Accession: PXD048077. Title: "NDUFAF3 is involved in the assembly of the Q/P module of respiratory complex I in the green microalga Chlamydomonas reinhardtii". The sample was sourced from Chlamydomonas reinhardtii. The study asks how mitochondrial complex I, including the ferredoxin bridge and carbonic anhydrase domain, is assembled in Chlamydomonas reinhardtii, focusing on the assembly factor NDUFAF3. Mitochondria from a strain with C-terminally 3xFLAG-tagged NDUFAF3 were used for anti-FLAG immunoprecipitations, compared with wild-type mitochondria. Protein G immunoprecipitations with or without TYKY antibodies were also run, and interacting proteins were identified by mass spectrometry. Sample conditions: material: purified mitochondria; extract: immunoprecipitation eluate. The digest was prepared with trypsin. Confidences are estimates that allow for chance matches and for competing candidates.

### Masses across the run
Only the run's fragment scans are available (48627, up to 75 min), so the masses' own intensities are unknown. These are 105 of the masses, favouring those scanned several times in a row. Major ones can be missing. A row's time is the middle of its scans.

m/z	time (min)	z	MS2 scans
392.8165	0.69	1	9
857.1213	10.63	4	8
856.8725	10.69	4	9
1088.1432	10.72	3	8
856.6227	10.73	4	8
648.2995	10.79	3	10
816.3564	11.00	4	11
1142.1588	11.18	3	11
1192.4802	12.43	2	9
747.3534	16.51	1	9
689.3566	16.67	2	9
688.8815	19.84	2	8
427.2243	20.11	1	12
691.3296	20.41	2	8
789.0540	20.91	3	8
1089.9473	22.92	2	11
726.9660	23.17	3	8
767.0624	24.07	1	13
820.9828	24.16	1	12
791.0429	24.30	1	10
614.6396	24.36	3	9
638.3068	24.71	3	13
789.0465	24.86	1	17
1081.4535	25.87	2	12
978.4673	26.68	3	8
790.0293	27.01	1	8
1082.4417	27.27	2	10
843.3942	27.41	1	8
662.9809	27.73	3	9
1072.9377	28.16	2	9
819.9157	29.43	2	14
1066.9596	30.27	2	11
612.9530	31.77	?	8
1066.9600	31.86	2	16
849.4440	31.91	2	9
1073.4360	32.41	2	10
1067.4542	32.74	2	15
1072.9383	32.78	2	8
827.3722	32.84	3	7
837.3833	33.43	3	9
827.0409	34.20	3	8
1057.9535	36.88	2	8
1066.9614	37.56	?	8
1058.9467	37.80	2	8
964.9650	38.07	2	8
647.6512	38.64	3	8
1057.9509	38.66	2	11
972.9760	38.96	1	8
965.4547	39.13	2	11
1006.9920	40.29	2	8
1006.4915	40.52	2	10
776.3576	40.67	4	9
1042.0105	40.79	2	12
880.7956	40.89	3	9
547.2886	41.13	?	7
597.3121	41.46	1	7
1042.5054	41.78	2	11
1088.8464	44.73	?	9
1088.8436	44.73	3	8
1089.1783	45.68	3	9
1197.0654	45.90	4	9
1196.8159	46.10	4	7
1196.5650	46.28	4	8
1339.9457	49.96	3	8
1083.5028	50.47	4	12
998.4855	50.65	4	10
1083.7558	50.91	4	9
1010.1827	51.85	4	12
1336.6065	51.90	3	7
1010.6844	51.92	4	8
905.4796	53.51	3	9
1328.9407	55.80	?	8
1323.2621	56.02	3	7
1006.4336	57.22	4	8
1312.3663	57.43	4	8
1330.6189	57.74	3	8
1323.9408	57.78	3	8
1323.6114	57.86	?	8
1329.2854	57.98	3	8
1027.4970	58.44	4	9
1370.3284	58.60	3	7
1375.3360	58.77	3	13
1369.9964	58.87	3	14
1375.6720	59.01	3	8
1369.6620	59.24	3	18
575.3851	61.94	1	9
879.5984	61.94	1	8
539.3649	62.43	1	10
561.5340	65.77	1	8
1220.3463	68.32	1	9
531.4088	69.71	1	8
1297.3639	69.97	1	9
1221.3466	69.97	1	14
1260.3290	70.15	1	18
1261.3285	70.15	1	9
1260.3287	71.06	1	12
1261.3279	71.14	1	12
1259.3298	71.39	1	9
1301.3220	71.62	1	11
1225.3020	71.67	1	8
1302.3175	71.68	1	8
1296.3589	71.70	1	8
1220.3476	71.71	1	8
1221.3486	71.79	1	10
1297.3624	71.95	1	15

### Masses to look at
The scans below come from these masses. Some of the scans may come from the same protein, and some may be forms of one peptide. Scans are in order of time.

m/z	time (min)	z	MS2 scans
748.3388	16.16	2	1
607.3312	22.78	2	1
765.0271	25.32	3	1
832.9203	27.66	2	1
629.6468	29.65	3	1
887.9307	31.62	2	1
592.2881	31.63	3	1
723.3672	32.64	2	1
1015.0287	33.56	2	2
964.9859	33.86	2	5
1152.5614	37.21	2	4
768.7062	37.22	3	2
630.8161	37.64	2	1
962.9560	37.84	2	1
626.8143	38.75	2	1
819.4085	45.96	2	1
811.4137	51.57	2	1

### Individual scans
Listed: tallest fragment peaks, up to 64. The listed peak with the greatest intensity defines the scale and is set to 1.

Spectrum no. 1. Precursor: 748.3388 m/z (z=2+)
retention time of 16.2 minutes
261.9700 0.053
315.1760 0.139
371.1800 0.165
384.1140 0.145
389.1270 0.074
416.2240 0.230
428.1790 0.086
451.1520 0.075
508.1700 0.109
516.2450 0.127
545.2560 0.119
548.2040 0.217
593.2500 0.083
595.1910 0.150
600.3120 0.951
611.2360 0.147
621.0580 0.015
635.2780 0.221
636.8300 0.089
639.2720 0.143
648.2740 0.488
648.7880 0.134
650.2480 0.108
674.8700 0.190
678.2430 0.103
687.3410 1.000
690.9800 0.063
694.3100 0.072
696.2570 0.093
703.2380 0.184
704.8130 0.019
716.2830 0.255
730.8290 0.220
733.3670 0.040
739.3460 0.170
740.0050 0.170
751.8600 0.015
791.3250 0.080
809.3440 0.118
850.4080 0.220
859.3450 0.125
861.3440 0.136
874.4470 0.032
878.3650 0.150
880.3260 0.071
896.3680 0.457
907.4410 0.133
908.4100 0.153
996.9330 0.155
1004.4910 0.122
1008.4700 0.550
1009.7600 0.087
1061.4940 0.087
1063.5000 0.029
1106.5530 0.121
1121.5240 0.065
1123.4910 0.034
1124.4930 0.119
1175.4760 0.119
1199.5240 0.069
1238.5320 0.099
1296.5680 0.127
First choice: SLGN[Deamidated]DTGYSPSPSGR
ID confidence: fairly high, 90%
Annotation:
y4: 416.2240
y6: 600.3120
y13-H2O^2: 639.2720
y13^2: 648.2740
y7: 687.3410
y14^2: 704.8130
precursor-H2O^2: 739.3460
b8-H2O: 791.3250
b8: 809.3440
y8: 850.4080
b9-H2O: 878.3650
b9: 896.3680
y9: 907.4410
y10: 1008.4700
y11: 1123.4910
y12: 1238.5320

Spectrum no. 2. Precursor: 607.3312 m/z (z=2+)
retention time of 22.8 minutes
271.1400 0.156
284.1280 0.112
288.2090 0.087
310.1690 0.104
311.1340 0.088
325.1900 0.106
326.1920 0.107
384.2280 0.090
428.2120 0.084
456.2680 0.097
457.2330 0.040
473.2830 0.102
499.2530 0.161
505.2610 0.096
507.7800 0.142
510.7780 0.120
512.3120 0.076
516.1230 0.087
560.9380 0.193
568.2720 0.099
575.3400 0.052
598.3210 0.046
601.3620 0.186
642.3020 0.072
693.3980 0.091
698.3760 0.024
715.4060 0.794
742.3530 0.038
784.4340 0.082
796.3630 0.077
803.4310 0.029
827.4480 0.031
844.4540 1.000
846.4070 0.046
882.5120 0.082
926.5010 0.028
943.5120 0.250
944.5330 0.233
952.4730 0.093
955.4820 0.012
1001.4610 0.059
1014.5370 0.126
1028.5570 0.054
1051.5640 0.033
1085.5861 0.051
First choice: AGAAVENAEIIR
ID confidence: high, 99%
Annotation:
b4: 271.1400
int(NAEI): 428.2120
b6: 499.2530
y9^2: 507.7800
y4-H2O: 512.3120
precursor-H2O^2: 598.3210
y5: 601.3620
y6-NH3: 698.3760
y6: 715.4060
y7: 844.4540
y8-NH3: 926.5010
y8: 943.5120
y9: 1014.5370
y10: 1085.5861

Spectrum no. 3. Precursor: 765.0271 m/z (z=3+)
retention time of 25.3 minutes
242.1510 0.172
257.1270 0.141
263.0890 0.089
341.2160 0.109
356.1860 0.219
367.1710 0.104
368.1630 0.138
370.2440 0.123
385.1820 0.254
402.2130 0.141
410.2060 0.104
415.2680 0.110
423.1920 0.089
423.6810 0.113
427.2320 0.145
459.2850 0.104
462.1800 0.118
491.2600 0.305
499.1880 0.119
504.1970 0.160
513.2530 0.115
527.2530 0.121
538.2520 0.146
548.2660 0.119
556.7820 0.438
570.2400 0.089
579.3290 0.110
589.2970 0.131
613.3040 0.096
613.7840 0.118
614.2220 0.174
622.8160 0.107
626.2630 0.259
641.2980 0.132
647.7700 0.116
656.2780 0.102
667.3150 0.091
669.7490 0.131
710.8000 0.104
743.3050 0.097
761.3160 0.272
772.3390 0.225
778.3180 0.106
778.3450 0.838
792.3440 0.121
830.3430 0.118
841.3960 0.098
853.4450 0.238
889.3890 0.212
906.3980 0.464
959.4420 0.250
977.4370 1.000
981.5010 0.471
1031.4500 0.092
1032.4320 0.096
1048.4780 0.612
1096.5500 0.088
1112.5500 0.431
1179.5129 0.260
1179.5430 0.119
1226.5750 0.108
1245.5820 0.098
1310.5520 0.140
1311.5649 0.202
First choice: IGAVGAQQQQMMAAQQQMDEK selected as M+2
ID confidence: fairly high, 90%
Annotation:
b3: 242.1510
int(MM): 263.0890
b4: 341.2160
int(QQQ): 385.1820
int(QMMA): 462.1800
b7-H2O: 579.3290
y12-H2O^2: 710.8000
y6-NH3: 761.3160
y6: 778.3450
b9: 853.4450
y7-NH3: 889.3890
y7: 906.3980
y8-H2O: 959.4420
y8: 977.4370
b10: 981.5010
y9-NH3: 1031.4500
y9: 1048.4780
b11: 1112.5500
y10: 1179.5129
b12-NH3: 1226.5750
y11: 1310.5520
y11 M+1: 1311.5649

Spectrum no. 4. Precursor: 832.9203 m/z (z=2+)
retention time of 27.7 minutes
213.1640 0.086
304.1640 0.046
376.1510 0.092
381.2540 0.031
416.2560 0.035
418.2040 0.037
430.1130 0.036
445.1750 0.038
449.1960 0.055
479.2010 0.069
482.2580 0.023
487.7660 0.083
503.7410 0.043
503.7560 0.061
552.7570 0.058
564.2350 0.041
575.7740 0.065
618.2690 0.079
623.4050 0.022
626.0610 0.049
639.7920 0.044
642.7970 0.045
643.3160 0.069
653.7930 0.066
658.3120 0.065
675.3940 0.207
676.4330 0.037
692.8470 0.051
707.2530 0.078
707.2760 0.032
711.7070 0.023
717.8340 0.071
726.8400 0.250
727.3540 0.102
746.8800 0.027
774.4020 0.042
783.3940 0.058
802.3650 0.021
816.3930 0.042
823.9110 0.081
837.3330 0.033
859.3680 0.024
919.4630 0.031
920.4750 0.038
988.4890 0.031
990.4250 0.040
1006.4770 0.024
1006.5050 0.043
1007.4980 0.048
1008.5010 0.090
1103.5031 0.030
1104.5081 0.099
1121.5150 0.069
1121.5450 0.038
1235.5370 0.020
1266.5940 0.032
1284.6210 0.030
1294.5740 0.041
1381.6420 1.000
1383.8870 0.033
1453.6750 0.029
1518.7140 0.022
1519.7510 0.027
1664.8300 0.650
First choice: VLAPYDSEDARGLMK
ID confidence: high, 99%
Annotation:
b2: 213.1640
int(PYD): 376.1510
b4: 381.2540
y9^2: 503.7560
y10-NH3^2: 552.7570
y11^2: 642.7970
y6: 675.3940
int(PYDSED): 707.2530
y13-H2O^2: 717.8340
y13^2: 726.8400
y14^2: 783.3940
precursor-H2O^2: 823.9110
y8: 919.4630
y9-H2O: 988.4890
b9: 990.4250
y9: 1006.5050
y10-H2O: 1103.5031
y10-NH3: 1104.5081
y10: 1121.5150
y11-H2O: 1266.5940
y12: 1381.6420
b14: 1518.7140
precursor: 1664.8300

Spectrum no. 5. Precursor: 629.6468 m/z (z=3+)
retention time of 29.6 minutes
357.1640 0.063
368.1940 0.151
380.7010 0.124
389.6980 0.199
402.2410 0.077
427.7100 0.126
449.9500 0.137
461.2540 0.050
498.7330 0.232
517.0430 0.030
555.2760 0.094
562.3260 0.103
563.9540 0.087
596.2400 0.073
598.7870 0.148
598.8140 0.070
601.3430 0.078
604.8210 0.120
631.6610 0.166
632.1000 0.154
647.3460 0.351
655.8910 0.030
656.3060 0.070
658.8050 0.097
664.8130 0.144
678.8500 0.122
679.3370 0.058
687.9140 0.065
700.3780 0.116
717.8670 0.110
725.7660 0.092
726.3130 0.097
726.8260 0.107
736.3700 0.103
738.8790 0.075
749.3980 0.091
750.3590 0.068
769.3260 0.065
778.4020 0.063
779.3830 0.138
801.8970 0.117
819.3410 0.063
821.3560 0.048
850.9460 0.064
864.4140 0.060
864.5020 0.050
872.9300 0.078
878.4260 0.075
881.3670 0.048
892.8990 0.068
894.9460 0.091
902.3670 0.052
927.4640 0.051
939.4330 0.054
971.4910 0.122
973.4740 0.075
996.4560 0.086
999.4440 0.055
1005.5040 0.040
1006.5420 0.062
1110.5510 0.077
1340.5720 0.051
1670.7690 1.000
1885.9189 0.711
First choice: VGQMDHTINIMSTGVQR
ID confidence: high, 99%
Annotation:
y7^2: 389.6980
y3: 402.2410
b9^2: 498.7330
b10^2: 555.2760
y6: 647.3460
y12^2: 678.8500
y13^2: 736.3700
b7: 769.3260
y7: 778.4020
y14^2: 801.8970
b8-H2O: 864.4140
b9: 996.4560
y9: 1005.5040

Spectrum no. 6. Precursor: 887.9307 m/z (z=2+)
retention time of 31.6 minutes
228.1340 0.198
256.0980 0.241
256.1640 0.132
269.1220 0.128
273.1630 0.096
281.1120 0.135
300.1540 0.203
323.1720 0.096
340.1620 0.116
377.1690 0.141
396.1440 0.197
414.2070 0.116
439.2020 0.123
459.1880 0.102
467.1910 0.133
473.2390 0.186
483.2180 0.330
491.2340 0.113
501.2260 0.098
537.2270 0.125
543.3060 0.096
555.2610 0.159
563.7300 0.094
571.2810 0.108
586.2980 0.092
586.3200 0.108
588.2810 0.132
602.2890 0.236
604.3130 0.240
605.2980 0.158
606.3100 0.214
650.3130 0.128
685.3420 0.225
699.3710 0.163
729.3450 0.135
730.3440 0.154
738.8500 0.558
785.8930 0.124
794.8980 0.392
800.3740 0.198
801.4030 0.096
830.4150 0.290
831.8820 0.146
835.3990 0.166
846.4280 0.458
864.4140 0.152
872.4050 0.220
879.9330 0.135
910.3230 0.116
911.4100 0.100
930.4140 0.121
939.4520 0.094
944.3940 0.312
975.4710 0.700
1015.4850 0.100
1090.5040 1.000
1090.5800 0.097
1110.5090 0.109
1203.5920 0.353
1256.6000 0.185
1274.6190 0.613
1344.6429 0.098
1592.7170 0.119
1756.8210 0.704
First choice: DALNSALDEELARDDK
ID confidence: high, 99%
Annotation:
int(LN): 228.1340
b3: 300.1540
y3: 377.1690
b5-H2O: 483.2180
b5: 501.2260
y5-H2O: 586.2980
y10^2: 602.2890
y5: 604.3130
b7: 685.3420
y6-H2O: 699.3710
y13-H2O^2: 729.3450
y14-H2O^2: 785.8930
y14^2: 794.8980
b8: 800.3740
y15^2: 830.4150
y7: 846.4280
b9-H2O: 911.4100
y8: 975.4710
y9: 1090.5040
y10: 1203.5920
y11-H2O: 1256.6000
y11: 1274.6190
y12-NH3: 1344.6429

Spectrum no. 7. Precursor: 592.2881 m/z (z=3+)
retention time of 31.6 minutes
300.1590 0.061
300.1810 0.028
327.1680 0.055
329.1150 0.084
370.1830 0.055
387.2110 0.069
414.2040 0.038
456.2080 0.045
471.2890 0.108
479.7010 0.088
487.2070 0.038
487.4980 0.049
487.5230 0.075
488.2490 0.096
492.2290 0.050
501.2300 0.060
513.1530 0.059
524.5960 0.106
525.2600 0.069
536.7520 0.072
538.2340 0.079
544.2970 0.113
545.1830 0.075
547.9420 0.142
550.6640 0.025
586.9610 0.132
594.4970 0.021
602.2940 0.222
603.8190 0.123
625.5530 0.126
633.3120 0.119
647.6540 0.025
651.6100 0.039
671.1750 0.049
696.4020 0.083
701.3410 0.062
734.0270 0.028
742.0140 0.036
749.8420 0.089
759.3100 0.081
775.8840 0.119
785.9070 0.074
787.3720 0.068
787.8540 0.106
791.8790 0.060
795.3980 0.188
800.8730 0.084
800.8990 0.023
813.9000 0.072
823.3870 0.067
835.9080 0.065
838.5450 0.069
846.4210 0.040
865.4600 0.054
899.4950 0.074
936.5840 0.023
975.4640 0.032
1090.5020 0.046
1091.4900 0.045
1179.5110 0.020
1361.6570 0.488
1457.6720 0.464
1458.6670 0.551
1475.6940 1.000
The same neutral mass as scan 6, in a different charge state and at about the same time. Shared peaks include scan 6's b3, b5, y7, y8, y9 and y10^2.
First choice: DALNSALDEELARDDK
ID confidence: fairly high, 90%
Annotation:
b3: 300.1590
b4: 414.2040
int(LDEE): 487.2070
y8^2: 488.2490
b5: 501.2300
y9-H2O^2: 536.7520
y10^2: 602.2940
y7: 846.4210
y8: 975.4640
y9: 1090.5020
y12: 1361.6570
y13-H2O: 1457.6720
y13-NH3: 1458.6670
y13: 1475.6940

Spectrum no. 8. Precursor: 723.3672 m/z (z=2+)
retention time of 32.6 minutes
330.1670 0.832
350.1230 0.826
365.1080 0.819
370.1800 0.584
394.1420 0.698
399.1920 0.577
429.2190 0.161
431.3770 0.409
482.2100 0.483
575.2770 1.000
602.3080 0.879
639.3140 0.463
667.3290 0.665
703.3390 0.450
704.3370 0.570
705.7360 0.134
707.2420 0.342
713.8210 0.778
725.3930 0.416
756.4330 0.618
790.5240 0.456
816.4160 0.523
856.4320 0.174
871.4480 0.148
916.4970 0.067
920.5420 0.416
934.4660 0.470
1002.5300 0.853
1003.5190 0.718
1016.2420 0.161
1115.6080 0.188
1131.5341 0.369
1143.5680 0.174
First choice: GGSELSVLQGEVDR
ID confidence: fairly high, 90%
Annotation:
int(SEL): 330.1670
y5: 575.2770
y6: 703.3390
b8-H2O: 725.3930
y7: 816.4160
b9: 871.4480
y9: 1002.5300
y10: 1115.6080

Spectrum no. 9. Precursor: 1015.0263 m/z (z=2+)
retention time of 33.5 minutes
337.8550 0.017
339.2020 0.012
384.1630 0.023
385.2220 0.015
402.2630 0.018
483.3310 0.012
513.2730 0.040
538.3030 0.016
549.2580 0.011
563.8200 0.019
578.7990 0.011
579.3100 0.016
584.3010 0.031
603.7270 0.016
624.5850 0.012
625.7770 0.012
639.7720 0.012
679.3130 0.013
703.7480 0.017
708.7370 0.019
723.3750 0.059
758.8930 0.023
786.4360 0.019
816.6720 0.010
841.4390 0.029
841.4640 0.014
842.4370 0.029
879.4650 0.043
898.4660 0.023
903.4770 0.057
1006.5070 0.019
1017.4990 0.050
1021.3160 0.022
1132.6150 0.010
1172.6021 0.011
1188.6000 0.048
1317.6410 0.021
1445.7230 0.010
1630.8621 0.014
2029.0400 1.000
First choice: AAEQLAKEGIDC[Carbamidomethyl]EVINLR
ID confidence: fairly high, 90%
Annotation:
y3-NH3: 385.2220
b5: 513.2730
b6: 584.3010
y12^2: 723.3750
y13^2: 758.8930
b8: 841.4390
b8 M+1: 842.4370
y15^2: 879.4650
b9: 898.4660
y7: 903.4770
precursor-NH3^2: 1006.5070
y10: 1188.6000
y11: 1317.6410
y12: 1445.7230
precursor: 2029.0400

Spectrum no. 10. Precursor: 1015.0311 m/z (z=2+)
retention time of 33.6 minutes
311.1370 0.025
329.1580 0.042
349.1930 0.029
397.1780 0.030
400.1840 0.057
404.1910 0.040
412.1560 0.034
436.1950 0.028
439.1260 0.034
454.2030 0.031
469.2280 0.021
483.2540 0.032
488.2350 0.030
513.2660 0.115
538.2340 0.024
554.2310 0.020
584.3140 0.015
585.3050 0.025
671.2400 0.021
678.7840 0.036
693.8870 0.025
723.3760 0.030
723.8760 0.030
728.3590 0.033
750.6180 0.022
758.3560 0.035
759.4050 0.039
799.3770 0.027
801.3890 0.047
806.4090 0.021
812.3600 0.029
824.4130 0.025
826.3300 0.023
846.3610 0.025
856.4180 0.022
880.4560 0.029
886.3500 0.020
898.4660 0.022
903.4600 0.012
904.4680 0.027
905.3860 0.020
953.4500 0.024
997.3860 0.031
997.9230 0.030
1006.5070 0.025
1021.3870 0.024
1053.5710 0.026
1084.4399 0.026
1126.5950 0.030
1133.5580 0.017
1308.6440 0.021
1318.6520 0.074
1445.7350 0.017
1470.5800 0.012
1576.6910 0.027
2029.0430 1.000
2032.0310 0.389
The same precursor as scan 9 and at about the same time. The peaks in common include that scan's b5, b6, b9, y7, y12 and y12^2.
First choice: AAEQLAKEGIDC[Carbamidomethyl]EVINLR
ID confidence: fairly high, 90%
Annotation:
b4: 400.1840
b5: 513.2660
b6: 584.3140
y12^2: 723.3760
y12^2 M+1: 723.8760
b8-NH3: 824.4130
b9-H2O: 880.4560
b9: 898.4660
y7: 903.4600
precursor-NH3^2: 1006.5070
b11: 1126.5950
y12: 1445.7350
precursor: 2029.0430

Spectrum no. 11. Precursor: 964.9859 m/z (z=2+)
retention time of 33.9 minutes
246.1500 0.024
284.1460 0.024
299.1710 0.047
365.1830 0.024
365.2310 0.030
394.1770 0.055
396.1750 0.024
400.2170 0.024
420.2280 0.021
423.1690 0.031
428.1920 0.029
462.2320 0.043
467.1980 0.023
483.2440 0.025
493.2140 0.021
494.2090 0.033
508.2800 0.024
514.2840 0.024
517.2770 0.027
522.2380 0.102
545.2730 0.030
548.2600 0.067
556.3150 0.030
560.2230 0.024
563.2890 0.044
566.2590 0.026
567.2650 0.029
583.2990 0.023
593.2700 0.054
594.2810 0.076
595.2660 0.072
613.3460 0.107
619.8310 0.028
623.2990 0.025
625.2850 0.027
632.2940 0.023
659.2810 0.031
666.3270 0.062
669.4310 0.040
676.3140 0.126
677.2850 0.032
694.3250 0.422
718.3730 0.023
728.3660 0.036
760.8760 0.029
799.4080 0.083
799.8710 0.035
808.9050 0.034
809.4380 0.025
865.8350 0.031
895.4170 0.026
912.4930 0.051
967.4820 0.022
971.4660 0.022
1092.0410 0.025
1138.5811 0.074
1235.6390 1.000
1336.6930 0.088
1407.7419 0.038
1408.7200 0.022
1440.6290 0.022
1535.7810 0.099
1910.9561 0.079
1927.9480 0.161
First choice: MYVQATPPEIADGNPGLR
ID confidence: high, 99%
Annotation:
int(VQA): 299.1710
b3: 394.1770
int(VQAT): 400.2170
int(YVQA): 462.2320
int(PPEIA): 508.2800
b4: 522.2380
y5: 556.3150
b5: 593.2700
y6: 613.3460
a6: 666.3270
b6-H2O: 676.3140
b6-NH3: 677.2850
b6: 694.3250
y7: 728.3660
y8: 799.4080
y9: 912.4930
y11: 1138.5811
y12: 1235.6390
y13: 1336.6930
y14: 1407.7419
y15: 1535.7810

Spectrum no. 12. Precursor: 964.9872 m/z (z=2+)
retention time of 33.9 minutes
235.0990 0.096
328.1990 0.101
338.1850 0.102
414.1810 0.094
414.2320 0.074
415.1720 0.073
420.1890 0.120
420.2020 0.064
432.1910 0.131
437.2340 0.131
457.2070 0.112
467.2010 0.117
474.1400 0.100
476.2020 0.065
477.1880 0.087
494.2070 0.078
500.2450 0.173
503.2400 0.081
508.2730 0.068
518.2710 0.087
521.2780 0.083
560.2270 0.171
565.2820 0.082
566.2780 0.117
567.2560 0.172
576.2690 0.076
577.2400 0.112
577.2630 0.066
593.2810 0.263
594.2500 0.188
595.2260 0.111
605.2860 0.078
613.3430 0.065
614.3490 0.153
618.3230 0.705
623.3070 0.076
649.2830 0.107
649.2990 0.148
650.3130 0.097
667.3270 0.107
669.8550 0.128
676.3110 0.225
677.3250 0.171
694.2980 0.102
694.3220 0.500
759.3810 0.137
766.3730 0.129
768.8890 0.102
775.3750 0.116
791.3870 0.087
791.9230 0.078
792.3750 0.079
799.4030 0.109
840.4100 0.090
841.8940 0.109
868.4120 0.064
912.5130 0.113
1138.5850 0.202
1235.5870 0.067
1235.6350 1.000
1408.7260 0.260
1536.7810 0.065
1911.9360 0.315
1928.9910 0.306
Same precursor as scan 11 and at about the same time. The peaks in common include scan 11's b5, b6, y6, y8, y11 and y12.
First choice: MYVQATPPEIADGNPGLR
ID confidence: fairly high, 90%
Annotation:
y3-NH3: 328.1990
int(PPEIA): 508.2730
y10^2: 521.2780
a5: 565.2820
b5: 593.2810
y6: 613.3430
y12^2: 618.3230
int(PPEIAD): 623.3070
b6-H2O: 676.3110
b6: 694.3220
y15-H2O^2: 759.3810
b7: 791.3870
y8: 799.4030
y11: 1138.5850
y12: 1235.6350

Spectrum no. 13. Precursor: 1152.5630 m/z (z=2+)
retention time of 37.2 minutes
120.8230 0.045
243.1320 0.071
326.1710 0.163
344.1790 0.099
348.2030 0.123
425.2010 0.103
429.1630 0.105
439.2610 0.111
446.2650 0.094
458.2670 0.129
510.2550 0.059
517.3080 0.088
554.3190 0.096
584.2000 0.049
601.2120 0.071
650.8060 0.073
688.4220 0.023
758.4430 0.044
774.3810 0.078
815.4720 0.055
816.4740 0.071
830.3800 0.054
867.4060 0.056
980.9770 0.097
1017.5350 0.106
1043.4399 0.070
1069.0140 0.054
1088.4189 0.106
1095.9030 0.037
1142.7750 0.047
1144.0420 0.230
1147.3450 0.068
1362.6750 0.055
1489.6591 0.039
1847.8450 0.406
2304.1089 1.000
First choice: ITELPSEDGDVMSDGAGLAVATR
ID confidence: fairly high, 90%
Annotation:
int(EL): 243.1320
b3-H2O: 326.1710
b3: 344.1790
int(PSED): 429.1630
b4-H2O: 439.2610
y4: 446.2650
y5: 517.3080
b5: 554.3190
int(PSEDGD): 601.2120
y8: 758.4430
y9: 815.4720
b8-H2O: 867.4060
y20^2: 980.9770
y11: 1017.5350
precursor-NH3^2: 1144.0420
y14: 1362.6750
b14: 1489.6591
y19: 1847.8450
precursor: 2304.1089

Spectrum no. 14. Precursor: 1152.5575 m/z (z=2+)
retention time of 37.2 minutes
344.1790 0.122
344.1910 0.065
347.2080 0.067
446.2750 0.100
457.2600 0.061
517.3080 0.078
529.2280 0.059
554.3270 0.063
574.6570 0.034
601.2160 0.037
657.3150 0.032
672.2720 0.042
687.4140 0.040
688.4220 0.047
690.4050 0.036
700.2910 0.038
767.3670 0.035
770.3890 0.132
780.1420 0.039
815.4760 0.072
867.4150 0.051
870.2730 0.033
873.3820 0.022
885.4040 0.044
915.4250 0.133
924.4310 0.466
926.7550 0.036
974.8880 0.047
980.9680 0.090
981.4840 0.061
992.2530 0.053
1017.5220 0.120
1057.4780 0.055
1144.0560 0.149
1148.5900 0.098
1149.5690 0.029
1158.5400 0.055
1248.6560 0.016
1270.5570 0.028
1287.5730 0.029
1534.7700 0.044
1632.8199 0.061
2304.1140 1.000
Same precursor as scan 13 and at about the same time. Shared peaks include that scan's b3, b5, y4, y5, y9, y11 and y20^2.
First choice: ITELPSEDGDVMSDGAGLAVATR
ID confidence: high, 99%
Annotation:
b3: 344.1790
y3: 347.2080
y4: 446.2750
b4: 457.2600
y5: 517.3080
b5: 554.3270
y7: 687.4140
b7: 770.3890
y9: 815.4760
b8-H2O: 867.4150
b8: 885.4040
y19-H2O^2: 915.4250
y19^2: 924.4310
y20^2: 980.9680
y11: 1017.5220
b10: 1057.4780
precursor-NH3^2: 1144.0560
y12: 1148.5900
b12: 1287.5730
precursor: 2304.1140

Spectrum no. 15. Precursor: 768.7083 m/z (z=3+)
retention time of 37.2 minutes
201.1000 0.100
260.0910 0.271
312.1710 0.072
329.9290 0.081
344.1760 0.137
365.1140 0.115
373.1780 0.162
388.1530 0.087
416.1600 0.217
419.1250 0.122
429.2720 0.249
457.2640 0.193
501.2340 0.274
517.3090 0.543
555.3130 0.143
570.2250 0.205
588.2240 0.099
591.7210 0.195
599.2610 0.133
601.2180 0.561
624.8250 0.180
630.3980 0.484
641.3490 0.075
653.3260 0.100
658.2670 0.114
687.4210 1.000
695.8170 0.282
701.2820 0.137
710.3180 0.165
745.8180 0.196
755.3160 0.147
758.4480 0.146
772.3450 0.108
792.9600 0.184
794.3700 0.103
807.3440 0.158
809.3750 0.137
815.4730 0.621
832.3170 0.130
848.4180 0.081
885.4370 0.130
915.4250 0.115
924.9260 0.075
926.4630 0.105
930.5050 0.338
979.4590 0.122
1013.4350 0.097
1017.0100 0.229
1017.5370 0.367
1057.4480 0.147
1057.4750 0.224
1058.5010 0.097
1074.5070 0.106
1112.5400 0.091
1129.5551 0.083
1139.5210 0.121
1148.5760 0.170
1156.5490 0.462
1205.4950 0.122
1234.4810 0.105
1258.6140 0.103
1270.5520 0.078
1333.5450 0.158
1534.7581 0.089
The same neutral mass as scan 14, in a different charge state and at about the same time. Recurring here: that scan's b3, b4, b10, y5, y7, y9, y11 and y12.
First choice: ITELPSEDGDVMSDGAGLAVATR
ID confidence: high, 99%
Annotation:
int(SDG): 260.0910
b3: 344.1760
a4: 429.2720
b4: 457.2640
y5: 517.3090
y6: 630.3980
b6: 641.3490
y7: 687.4210
y8: 758.4480
y9: 815.4730
b8: 885.4370
y19-H2O^2: 915.4250
y10: 930.5050
y11: 1017.5370
b10: 1057.4750
y12: 1148.5760
b11: 1156.5490

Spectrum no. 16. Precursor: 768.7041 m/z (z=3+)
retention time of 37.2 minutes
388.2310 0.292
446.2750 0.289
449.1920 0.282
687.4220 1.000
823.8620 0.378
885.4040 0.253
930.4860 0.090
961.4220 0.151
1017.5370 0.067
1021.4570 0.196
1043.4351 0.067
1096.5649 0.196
The same neutral mass as scan 14, in a different charge state and at about the same time. The peaks in common include scan 14's b8, y4, y7 and y11.
First choice: ITELPSEDGDVMSDGAGLAVATR
ID confidence: low, 60%
Other candidates: none of these (low, 40%)
Annotation:
y4: 446.2750
y7: 687.4220
y17-NH3^2: 823.8620
b8: 885.4040
y10: 930.4860
y11: 1017.5370

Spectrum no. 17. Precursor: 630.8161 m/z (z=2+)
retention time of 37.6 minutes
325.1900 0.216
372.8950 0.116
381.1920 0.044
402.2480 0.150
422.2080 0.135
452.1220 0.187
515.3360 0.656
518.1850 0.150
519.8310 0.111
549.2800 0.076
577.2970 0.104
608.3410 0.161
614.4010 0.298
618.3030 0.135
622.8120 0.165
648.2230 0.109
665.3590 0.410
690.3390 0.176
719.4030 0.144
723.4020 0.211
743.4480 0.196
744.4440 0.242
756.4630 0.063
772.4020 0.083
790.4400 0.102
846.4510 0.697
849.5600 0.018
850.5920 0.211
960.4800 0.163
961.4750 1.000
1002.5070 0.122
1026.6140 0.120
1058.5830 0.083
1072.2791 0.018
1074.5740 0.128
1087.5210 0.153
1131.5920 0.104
First choice: EGIDCEVINLR
ID confidence: high, 99%
Annotation:
y3: 402.2480
y4: 515.3360
b5: 518.1850
y5: 614.4010
y6: 743.4480
y7: 846.4510
y8: 961.4750
y9: 1074.5740
y10: 1131.5920

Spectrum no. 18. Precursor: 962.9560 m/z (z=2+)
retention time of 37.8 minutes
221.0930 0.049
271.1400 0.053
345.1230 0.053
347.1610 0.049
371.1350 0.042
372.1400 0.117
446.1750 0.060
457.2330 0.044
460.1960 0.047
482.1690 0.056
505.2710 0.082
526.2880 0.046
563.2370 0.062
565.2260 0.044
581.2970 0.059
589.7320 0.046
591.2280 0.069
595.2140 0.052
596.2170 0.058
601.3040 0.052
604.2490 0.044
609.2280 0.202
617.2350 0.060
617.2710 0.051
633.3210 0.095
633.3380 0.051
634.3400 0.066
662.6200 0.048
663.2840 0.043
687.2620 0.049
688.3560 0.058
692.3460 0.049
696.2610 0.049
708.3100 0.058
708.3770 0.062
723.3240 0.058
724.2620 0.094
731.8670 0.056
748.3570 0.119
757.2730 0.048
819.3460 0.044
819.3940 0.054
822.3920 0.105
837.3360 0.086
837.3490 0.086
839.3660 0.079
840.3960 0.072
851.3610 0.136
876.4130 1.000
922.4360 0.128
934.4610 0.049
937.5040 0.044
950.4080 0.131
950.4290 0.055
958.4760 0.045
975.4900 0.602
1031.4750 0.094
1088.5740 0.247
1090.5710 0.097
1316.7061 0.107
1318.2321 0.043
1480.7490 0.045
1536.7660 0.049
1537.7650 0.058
First choice: EVC[Carbamidomethyl]GYDLLVGADGASSGVR
ID confidence: high, 99%
Annotation:
int(GY): 221.0930
b3-H2O: 371.1350
b4: 446.1750
y5: 505.2710
b5-H2O: 591.2280
b5: 609.2280
y7: 633.3380
b6: 724.2620
y15-NH3^2: 731.8670
y8: 748.3570
b7-H2O: 819.3460
y9: 819.3940
b7: 837.3490
y17-NH3^2: 840.3960
y10: 876.4130
a8: 922.4360
b8: 950.4290
y11-NH3: 958.4760
y11: 975.4900
b9-H2O: 1031.4750
y12: 1088.5740
y14: 1316.7061
y16: 1536.7660
y16 M+1: 1537.7650

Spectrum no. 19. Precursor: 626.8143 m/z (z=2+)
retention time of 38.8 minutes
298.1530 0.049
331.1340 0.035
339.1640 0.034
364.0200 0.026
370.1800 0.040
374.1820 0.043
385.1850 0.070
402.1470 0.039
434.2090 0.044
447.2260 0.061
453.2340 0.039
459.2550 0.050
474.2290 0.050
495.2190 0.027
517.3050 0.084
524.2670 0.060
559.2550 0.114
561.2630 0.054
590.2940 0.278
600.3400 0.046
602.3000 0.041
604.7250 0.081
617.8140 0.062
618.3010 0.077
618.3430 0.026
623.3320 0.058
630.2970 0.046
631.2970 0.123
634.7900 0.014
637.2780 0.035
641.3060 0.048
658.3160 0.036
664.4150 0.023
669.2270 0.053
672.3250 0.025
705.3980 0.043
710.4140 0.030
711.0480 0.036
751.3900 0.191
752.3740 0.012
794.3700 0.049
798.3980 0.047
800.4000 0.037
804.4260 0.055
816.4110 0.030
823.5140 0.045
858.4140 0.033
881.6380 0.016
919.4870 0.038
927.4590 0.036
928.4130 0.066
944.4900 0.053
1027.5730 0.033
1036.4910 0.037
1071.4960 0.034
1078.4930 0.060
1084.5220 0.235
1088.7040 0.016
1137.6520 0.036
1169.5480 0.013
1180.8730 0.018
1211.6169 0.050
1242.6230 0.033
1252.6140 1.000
First choice: APFGEGAVAFMR
ID confidence: high, 99%
Annotation:
b3-H2O: 298.1530
y3: 453.2340
y4: 524.2670
b6: 559.2550
a7: 602.3000
precursor-H2O^2: 617.8140
precursor-NH3^2: 618.3010
y5: 623.3320
b7: 630.2970
y7: 751.3900
b9: 800.4000
b11: 1078.4930
y10: 1084.5220
precursor: 1252.6140

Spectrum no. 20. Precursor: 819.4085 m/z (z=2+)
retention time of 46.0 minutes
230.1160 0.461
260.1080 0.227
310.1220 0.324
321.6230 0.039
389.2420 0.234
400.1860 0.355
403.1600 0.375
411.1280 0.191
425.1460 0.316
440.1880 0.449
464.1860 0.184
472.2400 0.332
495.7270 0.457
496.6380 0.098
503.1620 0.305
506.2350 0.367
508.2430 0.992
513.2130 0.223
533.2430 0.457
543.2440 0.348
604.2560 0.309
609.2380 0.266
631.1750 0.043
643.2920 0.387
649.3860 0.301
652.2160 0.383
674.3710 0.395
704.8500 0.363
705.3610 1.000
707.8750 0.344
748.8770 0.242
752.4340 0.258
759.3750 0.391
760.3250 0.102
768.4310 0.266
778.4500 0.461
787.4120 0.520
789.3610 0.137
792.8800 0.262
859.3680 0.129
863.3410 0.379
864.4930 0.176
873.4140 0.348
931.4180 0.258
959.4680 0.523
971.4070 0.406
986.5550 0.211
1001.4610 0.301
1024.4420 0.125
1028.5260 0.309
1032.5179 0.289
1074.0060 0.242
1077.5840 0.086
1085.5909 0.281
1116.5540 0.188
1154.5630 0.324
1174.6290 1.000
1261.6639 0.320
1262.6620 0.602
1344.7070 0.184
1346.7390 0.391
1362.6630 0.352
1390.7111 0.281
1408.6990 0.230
First choice: TQM[Oxidation]SPADLELLFEK
ID confidence: high, 99%
Annotation:
b2: 230.1160
b4: 464.1860
y5: 649.3860
y12^2: 704.8500
y6: 778.4500
precursor-CH4SO^2: 787.4120
b9-H2O: 971.4070
y9: 1077.5840
y10: 1174.6290
y11: 1261.6639
y12-CH4SO: 1344.7070
b12: 1362.6630
y12-H2O: 1390.7111
y12: 1408.6990

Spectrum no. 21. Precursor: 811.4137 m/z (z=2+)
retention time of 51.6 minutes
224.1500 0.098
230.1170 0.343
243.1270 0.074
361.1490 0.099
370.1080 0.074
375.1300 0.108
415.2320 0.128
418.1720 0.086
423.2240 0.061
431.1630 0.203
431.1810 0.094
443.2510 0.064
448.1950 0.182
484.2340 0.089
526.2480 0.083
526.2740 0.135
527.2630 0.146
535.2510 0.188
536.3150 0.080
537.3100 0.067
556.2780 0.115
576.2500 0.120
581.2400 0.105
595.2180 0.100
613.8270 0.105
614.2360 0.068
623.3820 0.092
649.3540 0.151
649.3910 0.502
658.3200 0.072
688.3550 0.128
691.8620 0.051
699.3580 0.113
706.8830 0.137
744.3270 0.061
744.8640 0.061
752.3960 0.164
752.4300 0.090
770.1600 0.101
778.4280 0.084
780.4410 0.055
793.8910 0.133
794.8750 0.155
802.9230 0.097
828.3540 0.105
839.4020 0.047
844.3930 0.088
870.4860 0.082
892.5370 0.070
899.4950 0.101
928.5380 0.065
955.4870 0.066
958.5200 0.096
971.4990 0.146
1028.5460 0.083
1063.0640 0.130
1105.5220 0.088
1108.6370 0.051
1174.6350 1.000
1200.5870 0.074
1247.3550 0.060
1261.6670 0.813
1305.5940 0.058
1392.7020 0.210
Against scan 20, the neutral mass is about 15.99 Da lighter. Shared peaks include that scan's b2, y5, y10 and y11. Moved by the same mass: that scan's b4 to 448.1950, y12 to 1392.7020.
First choice: TQMSPADLELLFEK
ID confidence: high, 99%
Annotation:
b2: 230.1170
b3: 361.1490
y3: 423.2240
b4-NH3: 431.1630
b4: 448.1950
int(PADLE): 526.2480
y4: 536.3150
y5: 649.3910
y12-NH3^2: 688.3550
y6: 778.4280
b8: 844.3930
y10: 1174.6350
y11: 1261.6670
y12: 1392.7020

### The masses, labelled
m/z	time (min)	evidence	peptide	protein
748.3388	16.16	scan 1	SLGN[Deamidated]DTGYSPSPSGR	Uncharacterized protein (A8ISL9)
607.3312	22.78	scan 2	AGAAVENAEIIR	Mitochondrial proton/calcium exchanger protein (A0A2K3CWS2)
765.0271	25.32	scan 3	IGAVGAQQQQMMAAQQQMDEK selected as M+2	Uncharacterized protein (A8ISL9)
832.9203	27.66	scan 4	VLAPYDSEDARGLMK	Pyruvate dehydrogenase E1 component subunit beta (A8JBC6)
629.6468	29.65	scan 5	VGQMDHTINIMSTGVQR	Uncharacterized protein (A8ISL9)
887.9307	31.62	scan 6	DALNSALDEELARDDK	Pyruvate dehydrogenase E1 component subunit beta (A8JBC6)
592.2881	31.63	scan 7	DALNSALDEELARDDK	Pyruvate dehydrogenase E1 component subunit beta (A8JBC6)
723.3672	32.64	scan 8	GGSELSVLQGEVDR	Uncharacterized protein (A8ISL9)
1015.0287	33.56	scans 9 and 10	AAEQLAKEGIDC[Carbamidomethyl]EVINLR	Pyruvate dehydrogenase E1 component subunit beta (A8JBC6)
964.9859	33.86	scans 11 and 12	MYVQATPPEIADGNPGLR	Uncharacterized protein (A8ISL9)
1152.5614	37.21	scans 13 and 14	ITELPSEDGDVMSDGAGLAVATR	Uncharacterized protein (A8ISL9)
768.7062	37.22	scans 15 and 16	ITELPSEDGDVMSDGAGLAVATR	Uncharacterized protein (A8ISL9)
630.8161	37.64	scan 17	EGIDCEVINLR	Pyruvate dehydrogenase E1 component subunit beta (A8JBC6)
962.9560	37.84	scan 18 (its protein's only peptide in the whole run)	EVC[Carbamidomethyl]GYDLLVGADGASSGVR	FAD-binding domain-containing protein (A0A2K3D707) (rests on one peptide)
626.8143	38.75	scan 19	APFGEGAVAFMR	Mitochondrial proton/calcium exchanger protein (A0A2K3CWS2)
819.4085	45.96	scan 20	TQM[Oxidation]SPADLELLFEK	Mitochondrial proton/calcium exchanger protein (A0A2K3CWS2)
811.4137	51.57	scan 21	TQMSPADLELLFEK	Mitochondrial proton/calcium exchanger protein (A0A2K3CWS2)

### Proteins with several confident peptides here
- Scans 1, 3, 5, 8, 11, 12, 13, 14 and 15: 6 peptides of Uncharacterized protein (CHLRE_16g668350v5, A8ISL9). These scans cover residues 39-67, 160-180, 202-218, 246-263 and 281-303 of its 371 residues. Scan 16 may belong here too.
- Scans 2, 19, 20 and 21: 3 peptides of Mitochondrial proton/calcium exchanger protein (CHLRE_15g639150v5, A0A2K3CWS2). These scans cover residues 341-352, 435-446 and 840-853 of its 932 residues.
- Scans 4, 6, 7, 9, 10 and 17: 4 peptides of Pyruvate dehydrogenase E1 component subunit beta (CHLRE_16g677026v5, A8JBC6). These scans cover residues 34-49, 171-185 and 249-266 of its 353 residues.